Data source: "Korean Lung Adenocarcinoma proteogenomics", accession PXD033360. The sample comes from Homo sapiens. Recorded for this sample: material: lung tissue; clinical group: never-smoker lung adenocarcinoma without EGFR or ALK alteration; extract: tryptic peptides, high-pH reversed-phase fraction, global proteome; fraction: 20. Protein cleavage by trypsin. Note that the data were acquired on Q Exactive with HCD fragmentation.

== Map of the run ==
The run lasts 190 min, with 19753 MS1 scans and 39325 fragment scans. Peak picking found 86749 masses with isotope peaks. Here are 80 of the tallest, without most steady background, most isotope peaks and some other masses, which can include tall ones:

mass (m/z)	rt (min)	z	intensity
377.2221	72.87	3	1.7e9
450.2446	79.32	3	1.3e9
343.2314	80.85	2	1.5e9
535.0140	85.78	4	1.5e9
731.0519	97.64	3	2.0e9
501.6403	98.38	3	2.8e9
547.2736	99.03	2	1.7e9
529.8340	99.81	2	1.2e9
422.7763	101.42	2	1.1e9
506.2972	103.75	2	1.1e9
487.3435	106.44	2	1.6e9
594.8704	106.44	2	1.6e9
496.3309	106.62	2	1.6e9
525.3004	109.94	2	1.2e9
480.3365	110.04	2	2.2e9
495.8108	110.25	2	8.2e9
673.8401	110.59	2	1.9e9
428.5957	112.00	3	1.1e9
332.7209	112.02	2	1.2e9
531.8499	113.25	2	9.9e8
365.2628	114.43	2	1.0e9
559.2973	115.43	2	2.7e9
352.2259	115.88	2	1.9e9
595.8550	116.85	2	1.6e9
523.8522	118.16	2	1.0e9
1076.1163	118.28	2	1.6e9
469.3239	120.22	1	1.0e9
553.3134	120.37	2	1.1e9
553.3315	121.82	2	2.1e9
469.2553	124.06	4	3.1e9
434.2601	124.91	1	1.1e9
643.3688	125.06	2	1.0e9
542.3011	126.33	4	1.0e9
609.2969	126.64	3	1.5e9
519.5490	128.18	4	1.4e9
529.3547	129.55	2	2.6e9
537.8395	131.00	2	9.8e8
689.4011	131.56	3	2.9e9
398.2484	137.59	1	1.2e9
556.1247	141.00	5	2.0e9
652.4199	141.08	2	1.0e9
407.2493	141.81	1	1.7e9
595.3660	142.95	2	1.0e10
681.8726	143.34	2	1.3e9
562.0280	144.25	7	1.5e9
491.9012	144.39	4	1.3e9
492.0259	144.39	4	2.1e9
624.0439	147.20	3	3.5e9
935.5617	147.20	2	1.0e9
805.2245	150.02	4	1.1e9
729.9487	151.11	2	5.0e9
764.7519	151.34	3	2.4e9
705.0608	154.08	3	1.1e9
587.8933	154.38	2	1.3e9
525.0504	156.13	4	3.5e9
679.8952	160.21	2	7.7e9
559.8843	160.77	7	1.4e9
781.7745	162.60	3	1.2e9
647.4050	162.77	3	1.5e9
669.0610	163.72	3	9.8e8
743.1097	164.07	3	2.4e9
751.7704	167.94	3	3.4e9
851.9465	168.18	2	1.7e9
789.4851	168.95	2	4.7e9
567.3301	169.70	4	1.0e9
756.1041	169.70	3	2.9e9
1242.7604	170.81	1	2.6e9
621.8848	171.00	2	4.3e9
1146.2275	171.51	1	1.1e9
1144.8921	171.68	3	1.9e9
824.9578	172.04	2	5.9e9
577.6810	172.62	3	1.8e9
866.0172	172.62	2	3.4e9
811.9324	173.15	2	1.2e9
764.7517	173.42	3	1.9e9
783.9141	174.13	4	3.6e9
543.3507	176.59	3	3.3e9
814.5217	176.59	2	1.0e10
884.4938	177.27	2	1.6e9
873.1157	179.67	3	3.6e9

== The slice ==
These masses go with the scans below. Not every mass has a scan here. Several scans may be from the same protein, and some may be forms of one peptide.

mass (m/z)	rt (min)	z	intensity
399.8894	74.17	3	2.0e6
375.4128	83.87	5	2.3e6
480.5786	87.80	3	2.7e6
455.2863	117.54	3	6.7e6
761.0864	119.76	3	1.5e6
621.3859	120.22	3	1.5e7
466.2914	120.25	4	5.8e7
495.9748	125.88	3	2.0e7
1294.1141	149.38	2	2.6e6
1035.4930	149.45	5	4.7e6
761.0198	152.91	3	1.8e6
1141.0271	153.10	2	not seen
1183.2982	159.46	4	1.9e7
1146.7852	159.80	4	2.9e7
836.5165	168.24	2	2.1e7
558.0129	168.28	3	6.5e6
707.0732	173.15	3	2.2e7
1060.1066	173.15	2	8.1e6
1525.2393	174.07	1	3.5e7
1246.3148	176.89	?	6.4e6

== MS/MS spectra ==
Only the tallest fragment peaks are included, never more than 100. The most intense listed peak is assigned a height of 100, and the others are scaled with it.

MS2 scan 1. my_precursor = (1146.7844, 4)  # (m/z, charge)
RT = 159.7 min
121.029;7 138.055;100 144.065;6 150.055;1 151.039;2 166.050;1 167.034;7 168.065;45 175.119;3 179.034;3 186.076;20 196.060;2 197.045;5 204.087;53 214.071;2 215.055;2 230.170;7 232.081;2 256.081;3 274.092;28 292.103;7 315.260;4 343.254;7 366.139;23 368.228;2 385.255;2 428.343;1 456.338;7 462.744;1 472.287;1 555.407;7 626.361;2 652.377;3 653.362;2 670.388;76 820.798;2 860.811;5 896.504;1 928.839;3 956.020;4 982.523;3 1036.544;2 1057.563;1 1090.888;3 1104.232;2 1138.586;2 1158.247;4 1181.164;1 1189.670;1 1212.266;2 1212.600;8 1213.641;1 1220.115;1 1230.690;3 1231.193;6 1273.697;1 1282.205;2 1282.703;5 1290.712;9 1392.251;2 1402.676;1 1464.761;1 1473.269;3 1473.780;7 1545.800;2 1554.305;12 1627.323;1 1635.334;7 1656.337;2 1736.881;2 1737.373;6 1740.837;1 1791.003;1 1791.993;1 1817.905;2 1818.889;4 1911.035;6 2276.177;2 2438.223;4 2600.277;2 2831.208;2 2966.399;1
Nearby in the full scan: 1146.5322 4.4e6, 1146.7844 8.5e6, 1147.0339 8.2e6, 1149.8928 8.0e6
Putative IDs:
  [TMT6plex]-IIVPLNNREN[Glycan:HexNAc4Hex5NeuAc2]ISDPTSPLR picked at isotope +2, 0.90
What each peak is: [(138.055, "oxonium HexNAc fragment"), (670.388, "y(6)"), (204.087, "oxonium HexNAc"), (168.065, "oxonium HexNAc-2H2O"), (274.092, "oxonium NeuAc-H2O"), (366.139, "oxonium HexHexNAc"), (186.076, "oxonium HexNAc-H2O"), (1554.305, "Y4++"), (1290.712, "Y1++"), (1635.334, "Y5++"), (555.407, "b(3)"), (1473.780, "Y3++ isotope"), (230.170, "whole tag"), (292.103, "oxonium NeuAc"), (343.254, "b(1)"), (456.338, "b(2)"), (144.065, "oxonium HexNAc fragment"), (860.811, "Y1+++"), (315.260, "a(1)"), (175.119, "y(1)"), (1473.269, "Y3++"), (982.523, "Y3+++"), (652.377, "y(6)-H2O"), (1036.544, "Y4+++"), (1392.251, "Y2++"), (653.362, "y(6)-NH3"), (368.228, "y(3)-NH3"), (385.255, "y(3)"), (428.343, "a(2)"), (472.287, "y(4)")]

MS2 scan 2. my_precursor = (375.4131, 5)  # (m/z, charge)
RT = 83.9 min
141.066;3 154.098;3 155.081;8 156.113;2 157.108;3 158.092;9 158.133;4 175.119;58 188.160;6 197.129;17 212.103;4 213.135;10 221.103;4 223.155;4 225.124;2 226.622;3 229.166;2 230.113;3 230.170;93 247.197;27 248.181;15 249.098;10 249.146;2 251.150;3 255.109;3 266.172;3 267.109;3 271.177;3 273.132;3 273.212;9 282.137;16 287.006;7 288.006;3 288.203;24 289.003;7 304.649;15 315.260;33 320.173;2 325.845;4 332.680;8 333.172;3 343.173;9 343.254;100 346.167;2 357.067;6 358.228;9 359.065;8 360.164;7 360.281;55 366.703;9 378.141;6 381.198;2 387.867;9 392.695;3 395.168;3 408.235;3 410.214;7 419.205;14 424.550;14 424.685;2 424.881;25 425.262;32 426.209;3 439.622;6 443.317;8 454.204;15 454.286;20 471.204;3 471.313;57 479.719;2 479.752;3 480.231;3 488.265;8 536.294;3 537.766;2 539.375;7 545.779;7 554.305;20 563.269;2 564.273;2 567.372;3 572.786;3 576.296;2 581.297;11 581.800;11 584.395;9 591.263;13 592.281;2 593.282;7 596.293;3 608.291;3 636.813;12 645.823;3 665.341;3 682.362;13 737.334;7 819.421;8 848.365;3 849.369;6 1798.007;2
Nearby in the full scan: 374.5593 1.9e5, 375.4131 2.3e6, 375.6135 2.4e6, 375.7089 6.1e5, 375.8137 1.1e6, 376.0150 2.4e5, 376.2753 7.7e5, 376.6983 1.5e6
Putative IDs:
  [TMT6plex]-LQLQADRHQEHIR, 0.99
What each peak is: [(343.254, "b(1)"), (230.170, "whole tag"), (175.119, "y(1)"), (471.313, "b(2)"), (315.260, "a(1)"), (425.262, "y(3)"), (288.203, "y(2)"), (554.305, "y(4)"), (454.286, "b(2)-NH3"), (682.362, "y(5)"), (636.813, "y(10)-NH3++"), (581.800, "y(9)++ isotope"), (581.297, "y(9)++"), (249.098, "internal-EH-H2O"), (213.135, "y(3)++"), (343.173, "internal-ADR"), (158.092, "y(1)-NH3"), (584.395, "b(3)"), (387.867, "y(9)+++"), (488.265, "y(7)++"), (332.680, "y(5)-H2O++"), (443.317, "a(2)"), (819.421, "y(6)"), (545.779, "y(8)++"), (410.214, "y(6)++"), (223.155, "internal-HI-CO"), (325.845, "y(7)+++"), (157.108, "y(1)-H2O"), (567.372, "b(3)-NH3"), (271.177, "y(2)-NH3"), (251.150, "internal-HI"), (536.294, "y(4)-H2O"), (267.109, "internal-EH"), (480.231, "internal-ADRH"), (479.752, "y(7)-NH3++"), (408.235, "y(3)-NH3"), (333.172, "y(5)-NH3++"), (572.786, "y(9)-NH3++"), (395.168, "internal-HQE"), (665.341, "y(5)-NH3")]

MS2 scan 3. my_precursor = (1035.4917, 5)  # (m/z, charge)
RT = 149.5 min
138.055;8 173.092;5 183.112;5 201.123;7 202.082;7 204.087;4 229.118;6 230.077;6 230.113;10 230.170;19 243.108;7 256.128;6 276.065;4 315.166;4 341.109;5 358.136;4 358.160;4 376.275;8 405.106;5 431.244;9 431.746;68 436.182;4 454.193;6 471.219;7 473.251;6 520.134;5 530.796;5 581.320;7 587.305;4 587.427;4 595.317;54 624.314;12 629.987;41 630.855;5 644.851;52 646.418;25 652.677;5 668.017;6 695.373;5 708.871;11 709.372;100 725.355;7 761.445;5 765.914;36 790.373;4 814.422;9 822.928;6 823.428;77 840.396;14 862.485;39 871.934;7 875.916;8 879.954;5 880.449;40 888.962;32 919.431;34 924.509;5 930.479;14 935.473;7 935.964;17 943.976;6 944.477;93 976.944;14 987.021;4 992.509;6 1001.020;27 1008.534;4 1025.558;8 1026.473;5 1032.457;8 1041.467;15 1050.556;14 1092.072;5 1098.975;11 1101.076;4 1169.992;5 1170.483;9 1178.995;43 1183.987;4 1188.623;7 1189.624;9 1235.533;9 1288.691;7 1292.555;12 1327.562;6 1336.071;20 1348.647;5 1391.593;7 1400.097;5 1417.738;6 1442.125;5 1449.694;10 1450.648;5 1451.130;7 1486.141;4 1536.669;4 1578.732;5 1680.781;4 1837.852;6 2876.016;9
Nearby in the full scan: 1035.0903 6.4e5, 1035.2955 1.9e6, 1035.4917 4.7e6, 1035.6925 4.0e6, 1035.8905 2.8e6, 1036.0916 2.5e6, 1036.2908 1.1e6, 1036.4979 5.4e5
Putative IDs:
  [TMT6plex]-K[TMT6plex]C[Carbamidomethyl]DPTEVELDNQIVTATQSNIC[Carbamidomethyl]DEDSATETC[Carbamidomethyl]YTYDRNK[TMT6plex] picked at isotope +2, 0.98
What each peak is: [(709.372, "b(8)++"), (944.477, "b(12)++"), (823.428, "b(10)++"), (431.746, "b(3)++"), (595.317, "b(6)++"), (644.851, "b(7)++"), (1178.995, "y(17)++"), (880.449, "b(11)++"), (862.485, "b(3)"), (765.914, "b(9)++"), (919.431, "y(13)++"), (1001.020, "b(13)++"), (646.418, "y(3)"), (1336.071, "y(20)++"), (230.170, "whole tag"), (935.964, "b(12)-NH3++"), (1041.467, "y(15)++"), (1050.556, "b(14)++"), (840.396, "y(11)++"), (976.944, "y(14)++"), (1292.555, "y(19)++"), (1098.975, "y(16)++"), (1449.694, "y(9)"), (230.113, "internal-TQ"), (1170.483, "y(17)-NH3++"), (1235.533, "y(18)++"), (814.422, "b(10)-H2O++"), (1189.624, "b(6)"), (1032.457, "y(15)-H2O++"), (1025.558, "y(6)"), (875.916, "y(12)++"), (376.275, "y(1)"), (202.082, "internal-SN"), (1288.691, "b(7)"), (725.355, "y(9)++"), (243.108, "internal-NQ"), (1188.623, "y(7)"), (871.934, "b(11)-NH3++"), (935.473, "b(12)-H2O++"), (201.123, "internal-VT"), (1391.593, "y(21)-NH3++"), (471.219, "internal-LDNQ"), (229.118, "internal-EV"), (1417.738, "b(8)"), (1327.562, "y(20)-NH3++"), (230.077, "internal-DN"), (992.509, "b(13)-NH3++"), (1837.852, "y(13)"), (183.112, "internal-VT-H2O"), (1400.097, "y(21)++"), (924.509, "y(5)"), (530.796, "b(5)++"), (761.445, "y(4)"), (1092.072, "b(15)-H2O++"), (1348.647, "y(8)"), (173.092, "internal-TA"), (1442.125, "y(22)-NH3++"), (520.134, "internal-C[Carbamidomethyl]DED"), (1578.732, "y(10)"), (405.106, "internal-C[Carbamidomethyl]DE"), (1169.992, "y(17)-H2O++"), (358.136, "internal-DNQ"), (276.065, "internal-C[Carbamidomethyl]D"), (315.166, "internal-SNI"), (1486.141, "y(23)++"), (358.160, "internal-EVE"), (1008.534, "y(6)-NH3"), (587.427, "b(1)"), (1101.076, "b(15)++"), (1536.669, "y(24)++")]

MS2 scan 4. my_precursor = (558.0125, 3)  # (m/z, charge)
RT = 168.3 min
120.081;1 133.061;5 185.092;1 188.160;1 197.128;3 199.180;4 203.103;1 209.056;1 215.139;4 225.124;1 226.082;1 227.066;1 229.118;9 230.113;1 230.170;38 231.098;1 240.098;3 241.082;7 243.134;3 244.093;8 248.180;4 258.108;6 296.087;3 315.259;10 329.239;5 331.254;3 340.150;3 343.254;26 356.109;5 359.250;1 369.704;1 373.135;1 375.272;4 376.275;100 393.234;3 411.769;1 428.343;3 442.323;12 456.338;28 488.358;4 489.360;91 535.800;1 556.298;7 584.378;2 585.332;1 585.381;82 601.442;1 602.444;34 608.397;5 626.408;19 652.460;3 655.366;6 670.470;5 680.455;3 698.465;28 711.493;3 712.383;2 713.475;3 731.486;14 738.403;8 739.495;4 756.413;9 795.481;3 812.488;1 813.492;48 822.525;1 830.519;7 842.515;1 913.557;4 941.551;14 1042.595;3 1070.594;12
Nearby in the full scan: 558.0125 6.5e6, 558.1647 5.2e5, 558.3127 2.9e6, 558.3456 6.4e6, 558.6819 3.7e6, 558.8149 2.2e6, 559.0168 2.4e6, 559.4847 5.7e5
Putative IDs:
  [TMT6plex]-ILELDQELIK[TMT6plex], 0.99
What each peak is: [(376.275, "y(1)"), (489.360, "y(2)"), (585.381, "b(3)"), (813.492, "b(5)"), (230.170, "whole tag"), (602.444, "y(3)"), (456.338, "b(2)"), (698.465, "b(4)"), (343.254, "b(1)"), (941.551, "b(6)"), (731.486, "y(4)"), (1070.594, "b(7)"), (315.259, "a(1)"), (229.118, "internal-LD"), (244.093, "internal-DQ"), (258.108, "internal-QE"), (670.470, "a(4)"), (913.557, "a(6)"), (215.139, "internal-LE-CO"), (428.343, "a(2)"), (1042.595, "a(7)"), (713.475, "y(4)-H2O"), (240.098, "internal-QE-H2O"), (795.481, "b(5)-H2O"), (680.455, "b(4)-H2O"), (243.134, "internal-LE"), (842.515, "y(5)-NH3"), (225.124, "internal-LE-H2O"), (373.135, "internal-DQE"), (359.250, "y(1)-NH3"), (230.113, "internal-QE-CO")]

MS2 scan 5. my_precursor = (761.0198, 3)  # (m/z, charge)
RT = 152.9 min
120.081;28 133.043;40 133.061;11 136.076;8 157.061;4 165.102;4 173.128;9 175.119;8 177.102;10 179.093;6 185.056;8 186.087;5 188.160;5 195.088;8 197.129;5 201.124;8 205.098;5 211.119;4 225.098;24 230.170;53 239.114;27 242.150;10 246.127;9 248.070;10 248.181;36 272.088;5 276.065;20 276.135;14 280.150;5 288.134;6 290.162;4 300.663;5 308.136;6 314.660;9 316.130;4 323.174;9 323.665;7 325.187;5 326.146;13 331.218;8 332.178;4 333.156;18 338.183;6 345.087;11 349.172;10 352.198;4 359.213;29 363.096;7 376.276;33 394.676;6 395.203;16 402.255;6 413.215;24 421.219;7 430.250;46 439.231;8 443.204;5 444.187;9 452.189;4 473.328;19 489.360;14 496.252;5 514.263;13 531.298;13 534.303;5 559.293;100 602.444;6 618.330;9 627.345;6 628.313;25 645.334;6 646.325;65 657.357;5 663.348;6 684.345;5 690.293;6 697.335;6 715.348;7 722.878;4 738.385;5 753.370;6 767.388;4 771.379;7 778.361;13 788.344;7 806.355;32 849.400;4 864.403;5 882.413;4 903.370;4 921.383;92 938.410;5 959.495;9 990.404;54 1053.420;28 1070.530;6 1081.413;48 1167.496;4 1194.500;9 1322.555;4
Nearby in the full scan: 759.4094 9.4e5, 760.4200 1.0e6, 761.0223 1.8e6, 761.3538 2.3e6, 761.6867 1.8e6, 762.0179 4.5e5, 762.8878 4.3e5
Putative IDs:
  [TMT6plex]-EAESC[Carbamidomethyl]DC[Carbamidomethyl]LQGFQLTHSLG, 0.99
What each peak is: [(559.293, "b(3)"), (921.383, "b(6)"), (646.325, "b(4)"), (230.170, "whole tag"), (1081.413, "b(7)"), (430.250, "b(2)"), (133.043, "C(cam) immonium"), (806.355, "b(5)"), (359.213, "b(1)"), (120.081, "F immonium"), (1053.420, "a(7)"), (239.114, "internal-TH"), (628.313, "b(4)-H2O"), (413.215, "y(4)"), (225.098, "internal-HS"), (276.065, "internal-C[Carbamidomethyl]D"), (333.156, "internal-QGF"), (395.203, "y(4)-H2O"), (276.135, "internal-FQ"), (514.263, "y(5)"), (531.298, "a(3)"), (326.146, "internal-THS"), (778.361, "a(5)"), (345.087, "internal-SC[Carbamidomethyl]D-H2O"), (177.102, "internal-GF-CO"), (248.070, "internal-SC[Carbamidomethyl]"), (242.150, "internal-LQ"), (1194.500, "b(8)"), (959.495, "y(9)"), (173.128, "internal-SL-CO"), (618.330, "a(4)"), (439.231, "internal-LTHS"), (331.218, "a(1)"), (201.124, "internal-SL"), (788.344, "b(5)-H2O"), (363.096, "internal-SC[Carbamidomethyl]D"), (627.345, "y(6)"), (338.183, "internal-HSL"), (308.136, "internal-THS-H2O"), (402.255, "a(2)"), (1070.530, "y(10)-NH3"), (496.252, "y(5)-H2O"), (205.098, "internal-GF"), (738.385, "y(7)-NH3"), (186.087, "internal-QG"), (211.119, "internal-TH-CO"), (903.370, "b(6)-H2O"), (1322.555, "b(9)"), (352.198, "internal-LTH")]

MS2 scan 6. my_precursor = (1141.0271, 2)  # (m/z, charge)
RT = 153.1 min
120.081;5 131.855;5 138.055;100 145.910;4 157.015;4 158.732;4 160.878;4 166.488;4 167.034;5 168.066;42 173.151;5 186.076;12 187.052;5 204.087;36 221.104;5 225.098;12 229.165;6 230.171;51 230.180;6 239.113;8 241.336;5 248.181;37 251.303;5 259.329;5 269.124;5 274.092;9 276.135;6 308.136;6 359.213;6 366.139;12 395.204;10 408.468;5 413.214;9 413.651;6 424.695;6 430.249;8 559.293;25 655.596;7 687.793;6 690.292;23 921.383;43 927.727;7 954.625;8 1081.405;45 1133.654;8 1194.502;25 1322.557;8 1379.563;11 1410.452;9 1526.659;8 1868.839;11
The same neutral mass as scan 5, at another charge and at about the same time. The peaks in common include that scan's b(1), b(2), b(3), b(6), b(7), b(8), b(9) and y(4).
Putative IDs:
  [TMT6plex]-EAESC[Carbamidomethyl]DC[Carbamidomethyl]LQGFQLTHSLG, 0.99
What each peak is: [(230.171, "whole tag"), (1081.405, "b(7)"), (921.383, "b(6)"), (559.293, "b(3)"), (1194.502, "b(8)"), (1868.839, "b(14)"), (395.204, "y(4)-H2O"), (413.214, "y(4)"), (1526.659, "b(11)"), (1322.557, "b(9)"), (430.249, "b(2)"), (359.213, "b(1)"), (120.081, "F immonium")]

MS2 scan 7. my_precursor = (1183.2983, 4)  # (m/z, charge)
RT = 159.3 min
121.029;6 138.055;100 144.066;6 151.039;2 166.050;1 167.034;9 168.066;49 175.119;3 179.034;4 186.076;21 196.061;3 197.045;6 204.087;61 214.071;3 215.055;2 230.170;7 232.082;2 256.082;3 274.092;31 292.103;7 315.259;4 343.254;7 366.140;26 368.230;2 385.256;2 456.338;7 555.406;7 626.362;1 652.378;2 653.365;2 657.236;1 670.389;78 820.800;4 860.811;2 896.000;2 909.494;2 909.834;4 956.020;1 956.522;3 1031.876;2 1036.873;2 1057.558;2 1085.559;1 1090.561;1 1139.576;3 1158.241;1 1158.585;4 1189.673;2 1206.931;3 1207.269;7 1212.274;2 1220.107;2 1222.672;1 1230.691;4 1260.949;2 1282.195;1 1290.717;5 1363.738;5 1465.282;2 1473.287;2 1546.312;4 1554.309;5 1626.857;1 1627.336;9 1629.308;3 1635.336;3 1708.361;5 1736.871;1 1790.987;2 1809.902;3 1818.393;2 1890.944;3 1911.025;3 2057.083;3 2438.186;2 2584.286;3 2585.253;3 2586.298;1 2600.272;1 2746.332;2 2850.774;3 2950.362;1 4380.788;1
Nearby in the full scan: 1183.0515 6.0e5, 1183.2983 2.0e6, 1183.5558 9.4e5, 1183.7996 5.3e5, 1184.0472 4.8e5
Putative IDs:
  [TMT6plex]-IIVPLNNREN[Glycan:HexNAc4Hex5Fuc1NeuAc2]ISDPTSPLR picked at isotope +2, 0.90
What each peak is: [(138.055, "oxonium HexNAc fragment"), (670.389, "y(6)"), (204.087, "oxonium HexNAc"), (168.066, "oxonium HexNAc-2H2O"), (274.092, "oxonium NeuAc-H2O"), (366.140, "oxonium HexHexNAc"), (186.076, "oxonium HexNAc-H2O"), (456.338, "b(2)"), (343.254, "b(1)"), (292.103, "oxonium NeuAc"), (555.406, "b(3)"), (230.170, "whole tag"), (144.066, "oxonium HexNAc fragment"), (1554.309, "Y4++"), (1363.738, "Y1+Fuc++"), (1290.717, "Y1++"), (909.834, "Y1+Fuc+++ isotope"), (315.259, "a(1)"), (175.119, "y(1)"), (1635.336, "Y5++"), (1473.287, "Y3++"), (860.811, "Y1+++"), (909.494, "Y1+Fuc+++"), (1465.282, "Y2+Fuc++"), (652.378, "y(6)-H2O"), (368.230, "y(3)-NH3"), (653.365, "y(6)-NH3"), (385.256, "y(3)"), (1090.561, "Y5+++"), (657.236, "oxonium HexHexNAcNeuAc")]

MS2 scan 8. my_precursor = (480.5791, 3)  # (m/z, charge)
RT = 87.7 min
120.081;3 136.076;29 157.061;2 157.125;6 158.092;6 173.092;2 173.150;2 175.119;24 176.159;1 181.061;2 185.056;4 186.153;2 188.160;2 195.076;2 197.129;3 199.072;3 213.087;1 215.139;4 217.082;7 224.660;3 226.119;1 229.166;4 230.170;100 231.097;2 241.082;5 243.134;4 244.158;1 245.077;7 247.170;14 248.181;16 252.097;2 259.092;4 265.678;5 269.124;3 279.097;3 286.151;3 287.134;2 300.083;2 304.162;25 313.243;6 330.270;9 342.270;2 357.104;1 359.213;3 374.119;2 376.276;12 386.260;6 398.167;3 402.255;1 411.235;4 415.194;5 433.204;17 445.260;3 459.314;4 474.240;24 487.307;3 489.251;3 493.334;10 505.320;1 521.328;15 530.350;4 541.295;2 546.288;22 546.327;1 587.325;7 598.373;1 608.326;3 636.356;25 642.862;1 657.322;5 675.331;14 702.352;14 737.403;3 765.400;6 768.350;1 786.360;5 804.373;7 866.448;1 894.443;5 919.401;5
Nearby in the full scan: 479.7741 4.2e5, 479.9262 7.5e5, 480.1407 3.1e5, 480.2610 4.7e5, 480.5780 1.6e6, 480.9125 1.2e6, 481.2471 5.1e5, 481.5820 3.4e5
Putative IDs:
  K[TMT6plex]YDEELEER, 0.95
What each peak is: [(230.170, "whole tag"), (136.076, "Y immonium"), (304.162, "y(2)"), (636.356, "b(3)"), (175.119, "y(1)"), (546.288, "y(4)"), (433.204, "y(3)"), (521.328, "b(2)"), (675.331, "y(5)"), (493.334, "a(2)"), (330.270, "a(1)"), (245.077, "internal-DE"), (217.082, "internal-DE-CO"), (804.373, "y(6)"), (158.092, "y(1)-NH3"), (765.400, "b(4)"), (241.082, "internal-EE-H2O"), (415.194, "y(3)-H2O"), (657.322, "y(5)-H2O"), (786.360, "y(6)-H2O"), (919.401, "y(7)"), (894.443, "b(5)"), (215.139, "internal-EL-CO"), (259.092, "internal-EE"), (243.134, "internal-EL"), (286.151, "y(2)-H2O"), (279.097, "internal-YD"), (737.403, "a(4)"), (287.134, "y(2)-NH3"), (231.097, "internal-EE-CO"), (374.119, "internal-DEE"), (866.448, "a(5)")]

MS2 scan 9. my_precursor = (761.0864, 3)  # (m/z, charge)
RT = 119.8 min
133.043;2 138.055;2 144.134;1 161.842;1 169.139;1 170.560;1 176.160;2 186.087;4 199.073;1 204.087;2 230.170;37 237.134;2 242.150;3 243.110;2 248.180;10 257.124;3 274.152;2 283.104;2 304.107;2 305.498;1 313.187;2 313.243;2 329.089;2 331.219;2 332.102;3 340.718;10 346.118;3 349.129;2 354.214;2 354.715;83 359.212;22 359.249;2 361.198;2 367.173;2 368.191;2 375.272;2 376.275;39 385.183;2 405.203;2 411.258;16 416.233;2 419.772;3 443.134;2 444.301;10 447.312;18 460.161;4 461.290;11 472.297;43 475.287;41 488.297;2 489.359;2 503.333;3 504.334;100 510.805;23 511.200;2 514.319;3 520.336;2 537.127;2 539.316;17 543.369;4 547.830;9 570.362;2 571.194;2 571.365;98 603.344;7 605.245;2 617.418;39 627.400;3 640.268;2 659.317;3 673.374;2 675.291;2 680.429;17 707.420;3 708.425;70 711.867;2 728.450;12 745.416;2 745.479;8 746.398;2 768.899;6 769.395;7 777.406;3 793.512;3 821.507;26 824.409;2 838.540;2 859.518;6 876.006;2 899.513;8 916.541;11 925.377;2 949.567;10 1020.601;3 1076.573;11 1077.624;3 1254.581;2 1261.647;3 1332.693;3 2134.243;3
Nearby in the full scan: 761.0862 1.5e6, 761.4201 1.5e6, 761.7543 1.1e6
Putative IDs:
  [TMT6plex]-EIVHIQAGQC[Carbamidomethyl]GNQIGAK[TMT6plex], 0.50
  [TMT6plex]-EIVHLQAGQC[Carbamidomethyl]GNQIGAK[TMT6plex], 0.50
What each peak is, assuming the first: [(504.334, "y(3)"), (571.365, "b(3)"), (354.715, "b(4)++"), (708.425, "b(4)"), (472.297, "b(2)"), (475.287, "b(6)++"), (617.418, "y(4)"), (376.275, "y(1)"), (230.170, "whole tag"), (821.507, "b(5)"), (510.805, "b(7)++"), (359.212, "b(1)"), (447.312, "y(2)"), (680.429, "a(4)"), (539.316, "b(8)++"), (411.258, "b(5)++"), (728.450, "y(5)-NH3"), (1076.573, "y(8)"), (916.541, "y(7)"), (444.301, "a(2)"), (949.567, "b(6)"), (899.513, "y(7)-NH3"), (745.479, "y(5)"), (769.395, "b(12)++ isotope"), (603.344, "b(9)++"), (859.518, "y(6)"), (768.899, "b(12)++"), (460.161, "internal-QC[Carbamidomethyl]GN"), (543.369, "a(3)"), (186.087, "internal-GQ"), (257.124, "internal-QAG"), (1261.647, "y(10)"), (1332.693, "y(11)"), (332.102, "internal-C[Carbamidomethyl]GN"), (793.512, "a(5)"), (1020.601, "b(7)"), (1077.624, "b(8)"), (242.150, "internal-IQ"), (346.118, "internal-GQC[Carbamidomethyl]"), (824.409, "b(13)-NH3++"), (331.219, "a(1)"), (313.187, "internal-IQA"), (711.867, "b(11)++"), (359.249, "y(1)-NH3"), (385.183, "internal-QAGQ"), (237.134, "internal-VH"), (243.110, "internal-NQ"), (133.043, "C(cam) immonium")]

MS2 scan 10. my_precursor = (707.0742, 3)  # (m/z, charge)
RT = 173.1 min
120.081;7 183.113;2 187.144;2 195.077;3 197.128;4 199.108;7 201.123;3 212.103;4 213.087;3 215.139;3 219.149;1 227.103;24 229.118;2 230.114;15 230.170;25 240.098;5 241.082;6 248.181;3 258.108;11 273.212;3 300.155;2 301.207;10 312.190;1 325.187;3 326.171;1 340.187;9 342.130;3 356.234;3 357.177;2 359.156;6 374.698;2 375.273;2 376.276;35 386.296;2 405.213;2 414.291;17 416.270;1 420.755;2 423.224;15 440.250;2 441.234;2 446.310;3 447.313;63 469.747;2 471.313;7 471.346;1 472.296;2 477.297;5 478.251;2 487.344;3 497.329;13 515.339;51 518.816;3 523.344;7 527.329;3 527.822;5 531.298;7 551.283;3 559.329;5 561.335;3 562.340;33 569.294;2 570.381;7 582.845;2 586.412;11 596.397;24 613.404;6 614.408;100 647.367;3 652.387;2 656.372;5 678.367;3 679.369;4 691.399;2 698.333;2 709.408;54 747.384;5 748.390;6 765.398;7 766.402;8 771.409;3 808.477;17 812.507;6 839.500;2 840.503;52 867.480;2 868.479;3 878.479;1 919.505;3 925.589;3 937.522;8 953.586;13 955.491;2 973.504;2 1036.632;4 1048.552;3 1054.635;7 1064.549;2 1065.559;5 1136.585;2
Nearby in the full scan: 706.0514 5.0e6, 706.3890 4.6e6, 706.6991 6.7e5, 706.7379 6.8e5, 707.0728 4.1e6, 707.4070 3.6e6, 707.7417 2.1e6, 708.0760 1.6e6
Putative IDs:
  [TMT6plex]-ALTVPELTQQ[Deamidated]VFDAK[TMT6plex], 0.98
What each peak is: [(614.408, "b(4)"), (447.313, "y(2)"), (709.408, "y(4)"), (840.503, "b(6)"), (515.339, "b(3)"), (376.276, "y(1)"), (562.340, "y(3)"), (230.170, "whole tag"), (596.397, "b(4)-H2O"), (227.103, "internal-PE"), (808.477, "y(5)"), (414.291, "b(2)"), (230.114, "internal-TQ"), (497.329, "b(3)-H2O"), (953.586, "b(7)"), (586.412, "a(4)"), (258.108, "internal-QQ[Deamidated]"), (301.207, "b(1)"), (340.187, "internal-PEL"), (937.522, "y(6)"), (199.108, "internal-PE-CO"), (120.081, "F immonium"), (1054.635, "b(8)"), (359.156, "internal-TQQ[Deamidated]"), (812.507, "a(6)"), (212.103, "internal-TQ-H2O"), (1036.632, "b(8)-H2O"), (197.128, "internal-VP"), (201.123, "internal-TV"), (487.344, "a(3)"), (273.212, "a(1)"), (925.589, "a(7)"), (215.139, "internal-LT"), (919.505, "y(6)-H2O"), (1048.552, "y(7)-NH3"), (357.177, "internal-QQ[Deamidated]V"), (386.296, "a(2)"), (229.118, "internal-Q[Deamidated]V"), (183.113, "internal-TV-H2O"), (441.234, "internal-PELT"), (569.294, "internal-PELTQ"), (187.144, "internal-LT-CO"), (698.333, "internal-PELTQQ[Deamidated]"), (691.399, "y(4)-H2O"), (326.171, "internal-VPE")]

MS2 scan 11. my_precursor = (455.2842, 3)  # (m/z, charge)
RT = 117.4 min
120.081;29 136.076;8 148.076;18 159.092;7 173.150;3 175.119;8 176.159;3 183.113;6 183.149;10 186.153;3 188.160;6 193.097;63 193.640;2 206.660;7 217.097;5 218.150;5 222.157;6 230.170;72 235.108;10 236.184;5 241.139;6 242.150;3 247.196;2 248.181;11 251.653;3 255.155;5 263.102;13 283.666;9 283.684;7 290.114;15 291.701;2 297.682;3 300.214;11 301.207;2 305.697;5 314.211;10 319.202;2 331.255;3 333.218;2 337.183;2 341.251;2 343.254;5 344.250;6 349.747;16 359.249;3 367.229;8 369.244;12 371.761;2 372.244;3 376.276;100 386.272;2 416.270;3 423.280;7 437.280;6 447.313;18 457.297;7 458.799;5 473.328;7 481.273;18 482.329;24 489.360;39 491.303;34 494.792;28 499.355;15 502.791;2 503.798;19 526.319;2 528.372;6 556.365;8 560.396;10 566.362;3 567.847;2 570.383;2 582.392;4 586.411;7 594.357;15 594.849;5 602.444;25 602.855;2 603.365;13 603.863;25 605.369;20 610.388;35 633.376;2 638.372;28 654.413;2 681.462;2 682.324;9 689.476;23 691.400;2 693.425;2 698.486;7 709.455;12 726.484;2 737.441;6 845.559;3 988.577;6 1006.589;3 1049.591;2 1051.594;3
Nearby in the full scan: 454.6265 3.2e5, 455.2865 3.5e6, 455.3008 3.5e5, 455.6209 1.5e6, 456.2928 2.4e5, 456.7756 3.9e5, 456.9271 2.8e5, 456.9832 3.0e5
Putative IDs:
  [TMT6plex]-RIQVFDK[TMT6plex], 0.90
What each peak is: [(376.276, "y(1)"), (230.170, "whole tag"), (610.388, "b(3)-NH3"), (491.303, "y(2)"), (120.081, "F immonium"), (638.372, "y(3)"), (494.792, "b(6)++"), (482.329, "b(2)-NH3"), (499.355, "b(2)"), (709.455, "b(4)-NH3"), (314.211, "b(3)++"), (698.486, "a(4)"), (737.441, "y(4)"), (988.577, "b(6)"), (437.280, "b(5)++"), (305.697, "b(3)-NH3++"), (359.249, "y(1)-NH3"), (726.484, "b(4)"), (193.640, "b(1)++"), (386.272, "b(1)")]

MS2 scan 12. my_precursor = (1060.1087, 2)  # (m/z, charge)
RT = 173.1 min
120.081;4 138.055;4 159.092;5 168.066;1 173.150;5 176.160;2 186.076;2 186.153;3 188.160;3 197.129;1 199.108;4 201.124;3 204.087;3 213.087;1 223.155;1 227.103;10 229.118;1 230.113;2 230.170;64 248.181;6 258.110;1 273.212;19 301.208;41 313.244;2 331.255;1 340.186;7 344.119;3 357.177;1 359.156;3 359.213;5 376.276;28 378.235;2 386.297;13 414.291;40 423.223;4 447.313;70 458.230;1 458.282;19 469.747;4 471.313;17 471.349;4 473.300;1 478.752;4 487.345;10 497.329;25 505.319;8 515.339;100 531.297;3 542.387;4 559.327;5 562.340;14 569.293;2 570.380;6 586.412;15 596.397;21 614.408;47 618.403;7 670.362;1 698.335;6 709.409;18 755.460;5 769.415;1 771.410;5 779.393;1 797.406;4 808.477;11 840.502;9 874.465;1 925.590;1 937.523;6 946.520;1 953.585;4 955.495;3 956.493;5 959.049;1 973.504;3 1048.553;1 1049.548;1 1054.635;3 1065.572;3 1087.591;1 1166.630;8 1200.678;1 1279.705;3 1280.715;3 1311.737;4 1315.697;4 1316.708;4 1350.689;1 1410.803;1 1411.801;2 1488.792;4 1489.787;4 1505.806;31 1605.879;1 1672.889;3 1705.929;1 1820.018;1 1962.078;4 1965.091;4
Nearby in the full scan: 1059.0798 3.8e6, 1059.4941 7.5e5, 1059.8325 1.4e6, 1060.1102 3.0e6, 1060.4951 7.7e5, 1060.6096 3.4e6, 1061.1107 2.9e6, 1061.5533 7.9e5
Same neutral mass as scan 10, in a different charge state and at about the same time. Recurring here: that scan's b(7), b(8), y(1), y(2), y(3), y(4), y(5) and y(6).
Putative IDs:
  [TMT6plex]-ALTVPELTQQ[Deamidated]VFDAK[TMT6plex], 0.98
What each peak is: [(515.339, "b(3)"), (447.313, "y(2)"), (230.170, "whole tag"), (614.408, "b(4)"), (301.208, "b(1)"), (414.291, "b(2)"), (1505.806, "y(11)"), (376.276, "y(1)"), (497.329, "b(3)-H2O"), (596.397, "b(4)-H2O"), (273.212, "a(1)"), (709.409, "y(4)"), (586.412, "a(4)"), (562.340, "y(3)"), (386.297, "a(2)"), (808.477, "y(5)"), (227.103, "internal-PE"), (487.345, "a(3)"), (840.502, "b(6)"), (1166.630, "y(8)"), (340.186, "internal-PEL"), (698.335, "internal-PELTQQ[Deamidated]"), (937.523, "y(6)"), (953.585, "b(7)"), (1489.787, "y(11)-NH3 isotope"), (120.081, "F immonium"), (1488.792, "y(11)-NH3"), (199.108, "internal-PE-CO"), (1311.737, "b(10)"), (359.156, "internal-TQQ[Deamidated]"), (1672.889, "b(13)"), (201.124, "internal-TV"), (1280.715, "y(9) isotope"), (1279.705, "y(9)"), (1065.572, "y(7)"), (1054.635, "b(8)"), (230.113, "internal-TQ"), (569.293, "internal-PELTQ"), (1411.801, "b(11) isotope"), (1049.548, "y(7)-NH3 isotope"), (925.590, "a(7)"), (357.177, "internal-QQ[Deamidated]V"), (229.118, "internal-Q[Deamidated]V"), (1048.553, "y(7)-NH3"), (1410.803, "b(11)"), (197.129, "internal-VP"), (258.110, "internal-QQ[Deamidated]"), (1705.929, "y(13)")]

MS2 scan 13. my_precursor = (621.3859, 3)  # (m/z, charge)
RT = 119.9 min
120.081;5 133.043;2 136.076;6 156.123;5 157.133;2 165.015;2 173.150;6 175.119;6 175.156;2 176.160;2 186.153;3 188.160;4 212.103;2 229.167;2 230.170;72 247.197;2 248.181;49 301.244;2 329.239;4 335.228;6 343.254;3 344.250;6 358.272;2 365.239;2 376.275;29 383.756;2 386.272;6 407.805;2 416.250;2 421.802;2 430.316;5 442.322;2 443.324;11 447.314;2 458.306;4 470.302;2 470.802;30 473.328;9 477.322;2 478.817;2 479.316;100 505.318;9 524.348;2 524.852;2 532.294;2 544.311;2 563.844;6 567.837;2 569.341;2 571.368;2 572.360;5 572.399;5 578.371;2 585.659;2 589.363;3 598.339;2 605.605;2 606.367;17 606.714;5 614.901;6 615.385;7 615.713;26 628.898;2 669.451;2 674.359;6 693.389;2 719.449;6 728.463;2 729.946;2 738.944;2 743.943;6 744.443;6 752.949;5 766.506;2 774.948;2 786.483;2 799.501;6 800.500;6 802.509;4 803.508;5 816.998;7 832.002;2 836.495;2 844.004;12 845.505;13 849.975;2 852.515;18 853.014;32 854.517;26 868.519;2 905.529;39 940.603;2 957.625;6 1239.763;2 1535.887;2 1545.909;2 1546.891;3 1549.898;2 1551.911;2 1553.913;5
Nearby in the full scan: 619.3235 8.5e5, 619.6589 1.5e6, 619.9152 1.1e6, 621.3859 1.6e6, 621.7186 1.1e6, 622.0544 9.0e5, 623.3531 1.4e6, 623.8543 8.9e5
Putative IDs:
  [TMT6plex]-RK[TMT6plex]VDWLTEK[TMT6plex], 0.99
What each peak is: [(479.316, "b(4)++"), (230.170, "whole tag"), (905.529, "y(5)"), (470.802, "b(4)-NH3++"), (376.275, "y(1)"), (615.713, "prec-NH3+++"), (606.367, "y(3)"), (505.318, "y(2)"), (615.385, "prec-H2O+++"), (386.272, "b(1)"), (719.449, "y(4)"), (744.443, "b(8)++ isotope"), (563.844, "b(5)-NH3++"), (743.943, "b(8)++"), (957.625, "b(4)"), (572.360, "b(5)++"), (628.898, "b(6)++"), (1239.763, "b(6)-NH3"), (729.946, "y(8)-H2O++"), (738.944, "y(8)++"), (940.603, "b(4)-NH3"), (421.802, "b(3)++")]

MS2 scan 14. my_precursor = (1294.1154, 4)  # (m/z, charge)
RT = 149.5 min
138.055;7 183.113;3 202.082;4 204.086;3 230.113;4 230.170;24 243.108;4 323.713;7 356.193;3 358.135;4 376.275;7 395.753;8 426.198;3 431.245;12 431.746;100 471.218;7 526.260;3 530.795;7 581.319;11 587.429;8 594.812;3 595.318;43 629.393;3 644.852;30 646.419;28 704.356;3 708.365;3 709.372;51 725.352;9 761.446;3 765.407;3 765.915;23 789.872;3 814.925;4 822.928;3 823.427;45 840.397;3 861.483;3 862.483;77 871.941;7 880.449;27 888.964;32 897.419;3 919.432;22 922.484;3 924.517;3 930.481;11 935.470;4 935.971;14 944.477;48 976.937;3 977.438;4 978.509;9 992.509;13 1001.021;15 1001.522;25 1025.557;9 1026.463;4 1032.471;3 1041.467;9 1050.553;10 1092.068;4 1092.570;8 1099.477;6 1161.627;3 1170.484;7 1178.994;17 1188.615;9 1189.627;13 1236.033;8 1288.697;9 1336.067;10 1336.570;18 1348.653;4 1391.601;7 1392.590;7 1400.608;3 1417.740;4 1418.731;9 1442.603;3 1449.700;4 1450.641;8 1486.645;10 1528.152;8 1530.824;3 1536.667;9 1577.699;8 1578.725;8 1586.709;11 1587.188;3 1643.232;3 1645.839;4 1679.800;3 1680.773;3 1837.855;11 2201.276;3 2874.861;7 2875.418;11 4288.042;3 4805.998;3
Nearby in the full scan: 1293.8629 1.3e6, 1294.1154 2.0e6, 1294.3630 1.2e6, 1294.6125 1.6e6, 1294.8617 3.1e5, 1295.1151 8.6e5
Putative IDs:
  [TMT6plex]-K[TMT6plex]C[Carbamidomethyl]DPTEVELDNQIVTATQSNIC[Carbamidomethyl]DEDSATETC[Carbamidomethyl]YTYDRNK[TMT6plex] picked at isotope +2, 0.80
  [TMT6plex]-K[TMT6plex]C[Carbamidomethyl]DPTEVELDNQIVTATQSN[Deamidated]IC[Carbamidomethyl]DEDSATETC[Carbamidomethyl]YTYDRNK[TMT6plex] picked at isotope +1, 0.15
  [TMT6plex]-K[TMT6plex]C[Carbamidomethyl]DPTEVELDNQIVTATQ[Deamidated]SNIC[Carbamidomethyl]DEDSATETC[Carbamidomethyl]YTYDRNK[TMT6plex] picked at isotope +1, 0.05
What each peak is, assuming the first: [(431.746, "b(3)++"), (862.483, "b(3)"), (709.372, "b(8)++"), (944.477, "b(12)++"), (823.427, "b(10)++"), (595.318, "b(6)++"), (644.852, "b(7)++"), (646.419, "y(3)"), (880.449, "b(11)++"), (1001.522, "b(13)++ isotope"), (230.170, "whole tag"), (765.915, "b(9)++"), (919.432, "y(13)++"), (1336.570, "y(20)++ isotope"), (1178.994, "y(17)++"), (1001.021, "b(13)++"), (935.971, "b(12)-NH3++"), (1189.627, "b(6)"), (992.509, "b(13)-NH3++"), (1837.855, "y(13)"), (1336.067, "y(20)++"), (1050.553, "b(14)++"), (1025.557, "y(6)"), (1188.615, "y(7)"), (1288.697, "b(7)"), (1041.467, "y(15)++"), (1536.667, "y(24)++"), (1418.731, "b(8) isotope"), (725.352, "y(9)++"), (1577.699, "y(25)-NH3++"), (1528.152, "y(24)-NH3++"), (587.429, "b(1)"), (1092.570, "b(15)-NH3++"), (530.795, "b(5)++"), (323.713, "y(3)++"), (1391.601, "y(21)-NH3++"), (1170.484, "y(17)-NH3++"), (376.275, "y(1)"), (471.218, "internal-LDNQ"), (871.941, "b(11)-NH3++"), (1449.700, "y(9)"), (1348.653, "y(8)"), (977.438, "y(14)++ isotope"), (935.470, "b(12)-H2O++"), (1645.839, "b(10)"), (243.108, "internal-NQ"), (1092.068, "b(15)-H2O++"), (230.113, "internal-TQ"), (358.135, "internal-DNQ"), (202.082, "internal-SN"), (1417.740, "b(8)"), (1530.824, "b(9)"), (761.446, "y(4)"), (629.393, "y(3)-NH3"), (594.812, "y(7)++"), (1679.800, "y(11)"), (976.937, "y(14)++"), (924.517, "y(5)"), (1161.627, "a(6)"), (356.193, "internal-NQI"), (840.397, "y(11)++"), (789.872, "y(10)++")]

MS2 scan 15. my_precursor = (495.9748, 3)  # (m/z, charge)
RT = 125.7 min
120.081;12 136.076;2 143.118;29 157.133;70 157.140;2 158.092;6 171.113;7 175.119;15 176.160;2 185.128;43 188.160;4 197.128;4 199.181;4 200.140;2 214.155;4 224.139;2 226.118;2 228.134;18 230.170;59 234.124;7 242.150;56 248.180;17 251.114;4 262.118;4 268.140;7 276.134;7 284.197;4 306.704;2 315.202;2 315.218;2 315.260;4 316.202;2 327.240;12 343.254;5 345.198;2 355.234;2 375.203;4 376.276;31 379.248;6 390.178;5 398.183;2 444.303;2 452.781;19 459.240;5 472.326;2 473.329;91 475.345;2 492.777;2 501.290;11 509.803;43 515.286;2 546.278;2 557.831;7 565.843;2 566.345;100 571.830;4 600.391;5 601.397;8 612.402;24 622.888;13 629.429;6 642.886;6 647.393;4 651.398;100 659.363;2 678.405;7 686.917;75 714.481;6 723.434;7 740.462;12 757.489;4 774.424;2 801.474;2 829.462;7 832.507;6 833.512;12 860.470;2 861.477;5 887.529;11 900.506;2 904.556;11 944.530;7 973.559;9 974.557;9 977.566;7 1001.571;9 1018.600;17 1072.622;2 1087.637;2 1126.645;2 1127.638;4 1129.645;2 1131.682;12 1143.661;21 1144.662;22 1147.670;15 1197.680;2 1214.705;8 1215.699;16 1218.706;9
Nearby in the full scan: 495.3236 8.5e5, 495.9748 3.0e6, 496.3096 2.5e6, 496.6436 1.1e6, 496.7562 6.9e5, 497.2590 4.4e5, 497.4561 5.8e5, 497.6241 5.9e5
Putative IDs:
  LAGIINFQRPK[TMT6plex], 0.99
What each peak is: [(651.398, "y(9)++"), (566.345, "y(7)++"), (473.329, "y(2)"), (686.917, "y(10)++"), (157.133, "a(2)"), (230.170, "whole tag"), (242.150, "b(3)"), (509.803, "y(6)++"), (185.128, "b(2)"), (376.276, "y(1)"), (143.118, "internal-GI-CO"), (612.402, "y(3)-NH3"), (452.781, "y(5)++"), (228.134, "internal-IN"), (1018.600, "y(6)"), (622.888, "y(8)++"), (740.462, "y(4)-NH3"), (327.240, "a(4)"), (120.081, "F immonium"), (1131.682, "y(7)"), (887.529, "y(5)-NH3"), (904.556, "y(5)"), (501.290, "y(6)-NH3++"), (1001.571, "y(6)-NH3"), (557.831, "y(7)-NH3++"), (678.405, "y(10)-NH3++"), (171.113, "internal-GI"), (234.124, "internal-NF-CO"), (276.134, "internal-FQ"), (379.248, "y(4)++"), (642.886, "y(9)-NH3++"), (629.429, "y(3)"), (390.178, "internal-NFQ"), (262.118, "internal-NF"), (214.155, "a(3)"), (284.197, "internal-GII"), (375.203, "internal-INF"), (757.489, "y(4)"), (224.139, "b(3)-H2O"), (355.234, "b(4)"), (546.278, "internal-NFQR"), (200.140, "internal-IN-CO"), (315.218, "y(3)++"), (306.704, "y(3)-NH3++")]

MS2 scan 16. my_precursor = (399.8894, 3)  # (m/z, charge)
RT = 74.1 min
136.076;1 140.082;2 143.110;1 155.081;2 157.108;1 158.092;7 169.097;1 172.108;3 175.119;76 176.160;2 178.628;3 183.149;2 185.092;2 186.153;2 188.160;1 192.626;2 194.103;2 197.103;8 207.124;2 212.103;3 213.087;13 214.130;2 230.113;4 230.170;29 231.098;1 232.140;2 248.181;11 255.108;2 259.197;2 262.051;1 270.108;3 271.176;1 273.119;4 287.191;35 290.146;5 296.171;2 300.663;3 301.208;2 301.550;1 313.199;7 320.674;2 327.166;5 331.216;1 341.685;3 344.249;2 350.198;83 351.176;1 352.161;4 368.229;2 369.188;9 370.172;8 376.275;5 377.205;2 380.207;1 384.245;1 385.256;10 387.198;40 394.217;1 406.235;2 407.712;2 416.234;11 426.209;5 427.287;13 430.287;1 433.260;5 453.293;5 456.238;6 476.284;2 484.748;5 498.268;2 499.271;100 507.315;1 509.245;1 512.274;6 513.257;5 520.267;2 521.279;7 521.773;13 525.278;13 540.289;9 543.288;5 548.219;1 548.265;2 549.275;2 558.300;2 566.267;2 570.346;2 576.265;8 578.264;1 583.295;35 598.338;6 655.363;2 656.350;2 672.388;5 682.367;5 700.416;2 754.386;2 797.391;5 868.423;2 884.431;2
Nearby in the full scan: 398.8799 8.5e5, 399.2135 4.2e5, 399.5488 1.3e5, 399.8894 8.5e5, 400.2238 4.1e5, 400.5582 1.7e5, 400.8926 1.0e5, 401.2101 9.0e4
Putative IDs:
  [TMT6plex]-GPDVGRPDR, 0.99
What each peak is: [(499.271, "b(3)"), (350.198, "y(6)++"), (175.119, "y(1)"), (387.198, "y(3)"), (583.295, "y(5)-NH3"), (287.191, "b(1)"), (230.170, "whole tag"), (213.087, "internal-PD"), (525.278, "internal-PDVGR"), (369.188, "y(3)-H2O"), (370.172, "y(3)-NH3"), (158.092, "y(1)-NH3"), (313.199, "internal-VGR"), (456.238, "y(8)++"), (598.338, "b(4)"), (512.274, "b(8)++"), (426.209, "internal-GRPD"), (290.146, "y(2)"), (797.391, "y(7)-NH3"), (682.367, "y(6)-NH3"), (273.119, "y(2)-NH3"), (300.663, "y(5)++"), (341.685, "y(6)-NH3++"), (185.092, "internal-PD-CO"), (655.363, "b(5)"), (259.197, "a(1)"), (194.103, "y(3)++"), (407.712, "y(7)++"), (406.235, "b(6)++"), (570.346, "a(4)"), (214.130, "internal-GR"), (394.217, "prec-NH3+++"), (157.108, "y(1)-H2O"), (384.245, "b(2)")]

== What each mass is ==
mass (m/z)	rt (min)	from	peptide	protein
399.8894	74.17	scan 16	[TMT6plex]-GPDVGRPDR	TAGLN
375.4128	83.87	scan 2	[TMT6plex]-LQLQADRHQEHIR	RAD50
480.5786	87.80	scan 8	K[TMT6plex]YDEELEER	TAGLN
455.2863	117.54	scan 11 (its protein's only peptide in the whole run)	[TMT6plex]-RIQVFDK[TMT6plex]	NHLRC3 (rests on one peptide)
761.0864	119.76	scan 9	[TMT6plex]-EIVHIQAGQC[Carbamidomethyl]GNQIGAK[TMT6plex] (I or L uncertain)	TUBB (or a close relative)
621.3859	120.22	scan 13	[TMT6plex]-RK[TMT6plex]VDWLTEK[TMT6plex]	EIF4A1 (or a close relative)
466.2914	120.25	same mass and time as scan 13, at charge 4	[TMT6plex]-RK[TMT6plex]VDWLTEK[TMT6plex]	EIF4A1 (or a close relative)
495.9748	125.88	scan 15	LAGIINFQRPK[TMT6plex]	PSMD12
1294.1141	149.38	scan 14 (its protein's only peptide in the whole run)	[TMT6plex]-K[TMT6plex]C[Carbamidomethyl]DPTEVELDNQIVTATQSNIC[Carbamidomethyl]DEDSATETC[Carbamidomethyl]YTYDRNK[TMT6plex] picked at isotope +2 (uncertain)	JCHAIN (rests on one peptide)
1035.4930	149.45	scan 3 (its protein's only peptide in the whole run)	[TMT6plex]-K[TMT6plex]C[Carbamidomethyl]DPTEVELDNQIVTATQSNIC[Carbamidomethyl]DEDSATETC[Carbamidomethyl]YTYDRNK[TMT6plex] picked at isotope +2	JCHAIN (rests on one peptide)
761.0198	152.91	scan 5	[TMT6plex]-EAESC[Carbamidomethyl]DC[Carbamidomethyl]LQGFQLTHSLG	TUBB (or a close relative)
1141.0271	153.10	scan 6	[TMT6plex]-EAESC[Carbamidomethyl]DC[Carbamidomethyl]LQGFQLTHSLG	TUBB (or a close relative)
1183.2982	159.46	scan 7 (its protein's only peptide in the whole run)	[TMT6plex]-IIVPLNNREN[Glycan:HexNAc4Hex5Fuc1NeuAc2]ISDPTSPLR picked at isotope +2	JCHAIN (rests on one peptide)
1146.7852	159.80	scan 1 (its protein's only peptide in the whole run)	[TMT6plex]-IIVPLNNREN[Glycan:HexNAc4Hex5NeuAc2]ISDPTSPLR picked at isotope +2	JCHAIN (rests on one peptide)
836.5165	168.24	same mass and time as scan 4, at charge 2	[TMT6plex]-ILELDQELIK[TMT6plex]	RAD50
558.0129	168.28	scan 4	[TMT6plex]-ILELDQELIK[TMT6plex]	RAD50
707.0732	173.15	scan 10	[TMT6plex]-ALTVPELTQQ[Deamidated]VFDAK[TMT6plex]	TUBB
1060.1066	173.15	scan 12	[TMT6plex]-ALTVPELTQQ[Deamidated]VFDAK[TMT6plex]	TUBB
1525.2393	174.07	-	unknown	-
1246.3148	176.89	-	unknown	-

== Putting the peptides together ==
- Scans 1, 3, 7 and 14: 2 peptides of Immunoglobulin J chain (JCHAIN, P01591). These scans cover residues 62-80 and 93-130 of its 159 residues.
- Scans 2 and 4: 2 peptides of DNA repair protein RAD50 (RAD50, Q92878). These scans cover residues 353-365 and 474-483 of its 1312 residues.
- Scans 5, 6, 9, 10 and 12: 3 peptides of Tubulin beta chain (TUBB, P07437). These scans cover residues 3-19, 123-140 and 283-297 of its 444 residues. 2 of the peptides could also come from a close relative.
- Scans 8 and 16: 2 peptides of Transgelin (TAGLN, Q01995). These scans cover residues 21-29 and 39-47 of its 201 residues.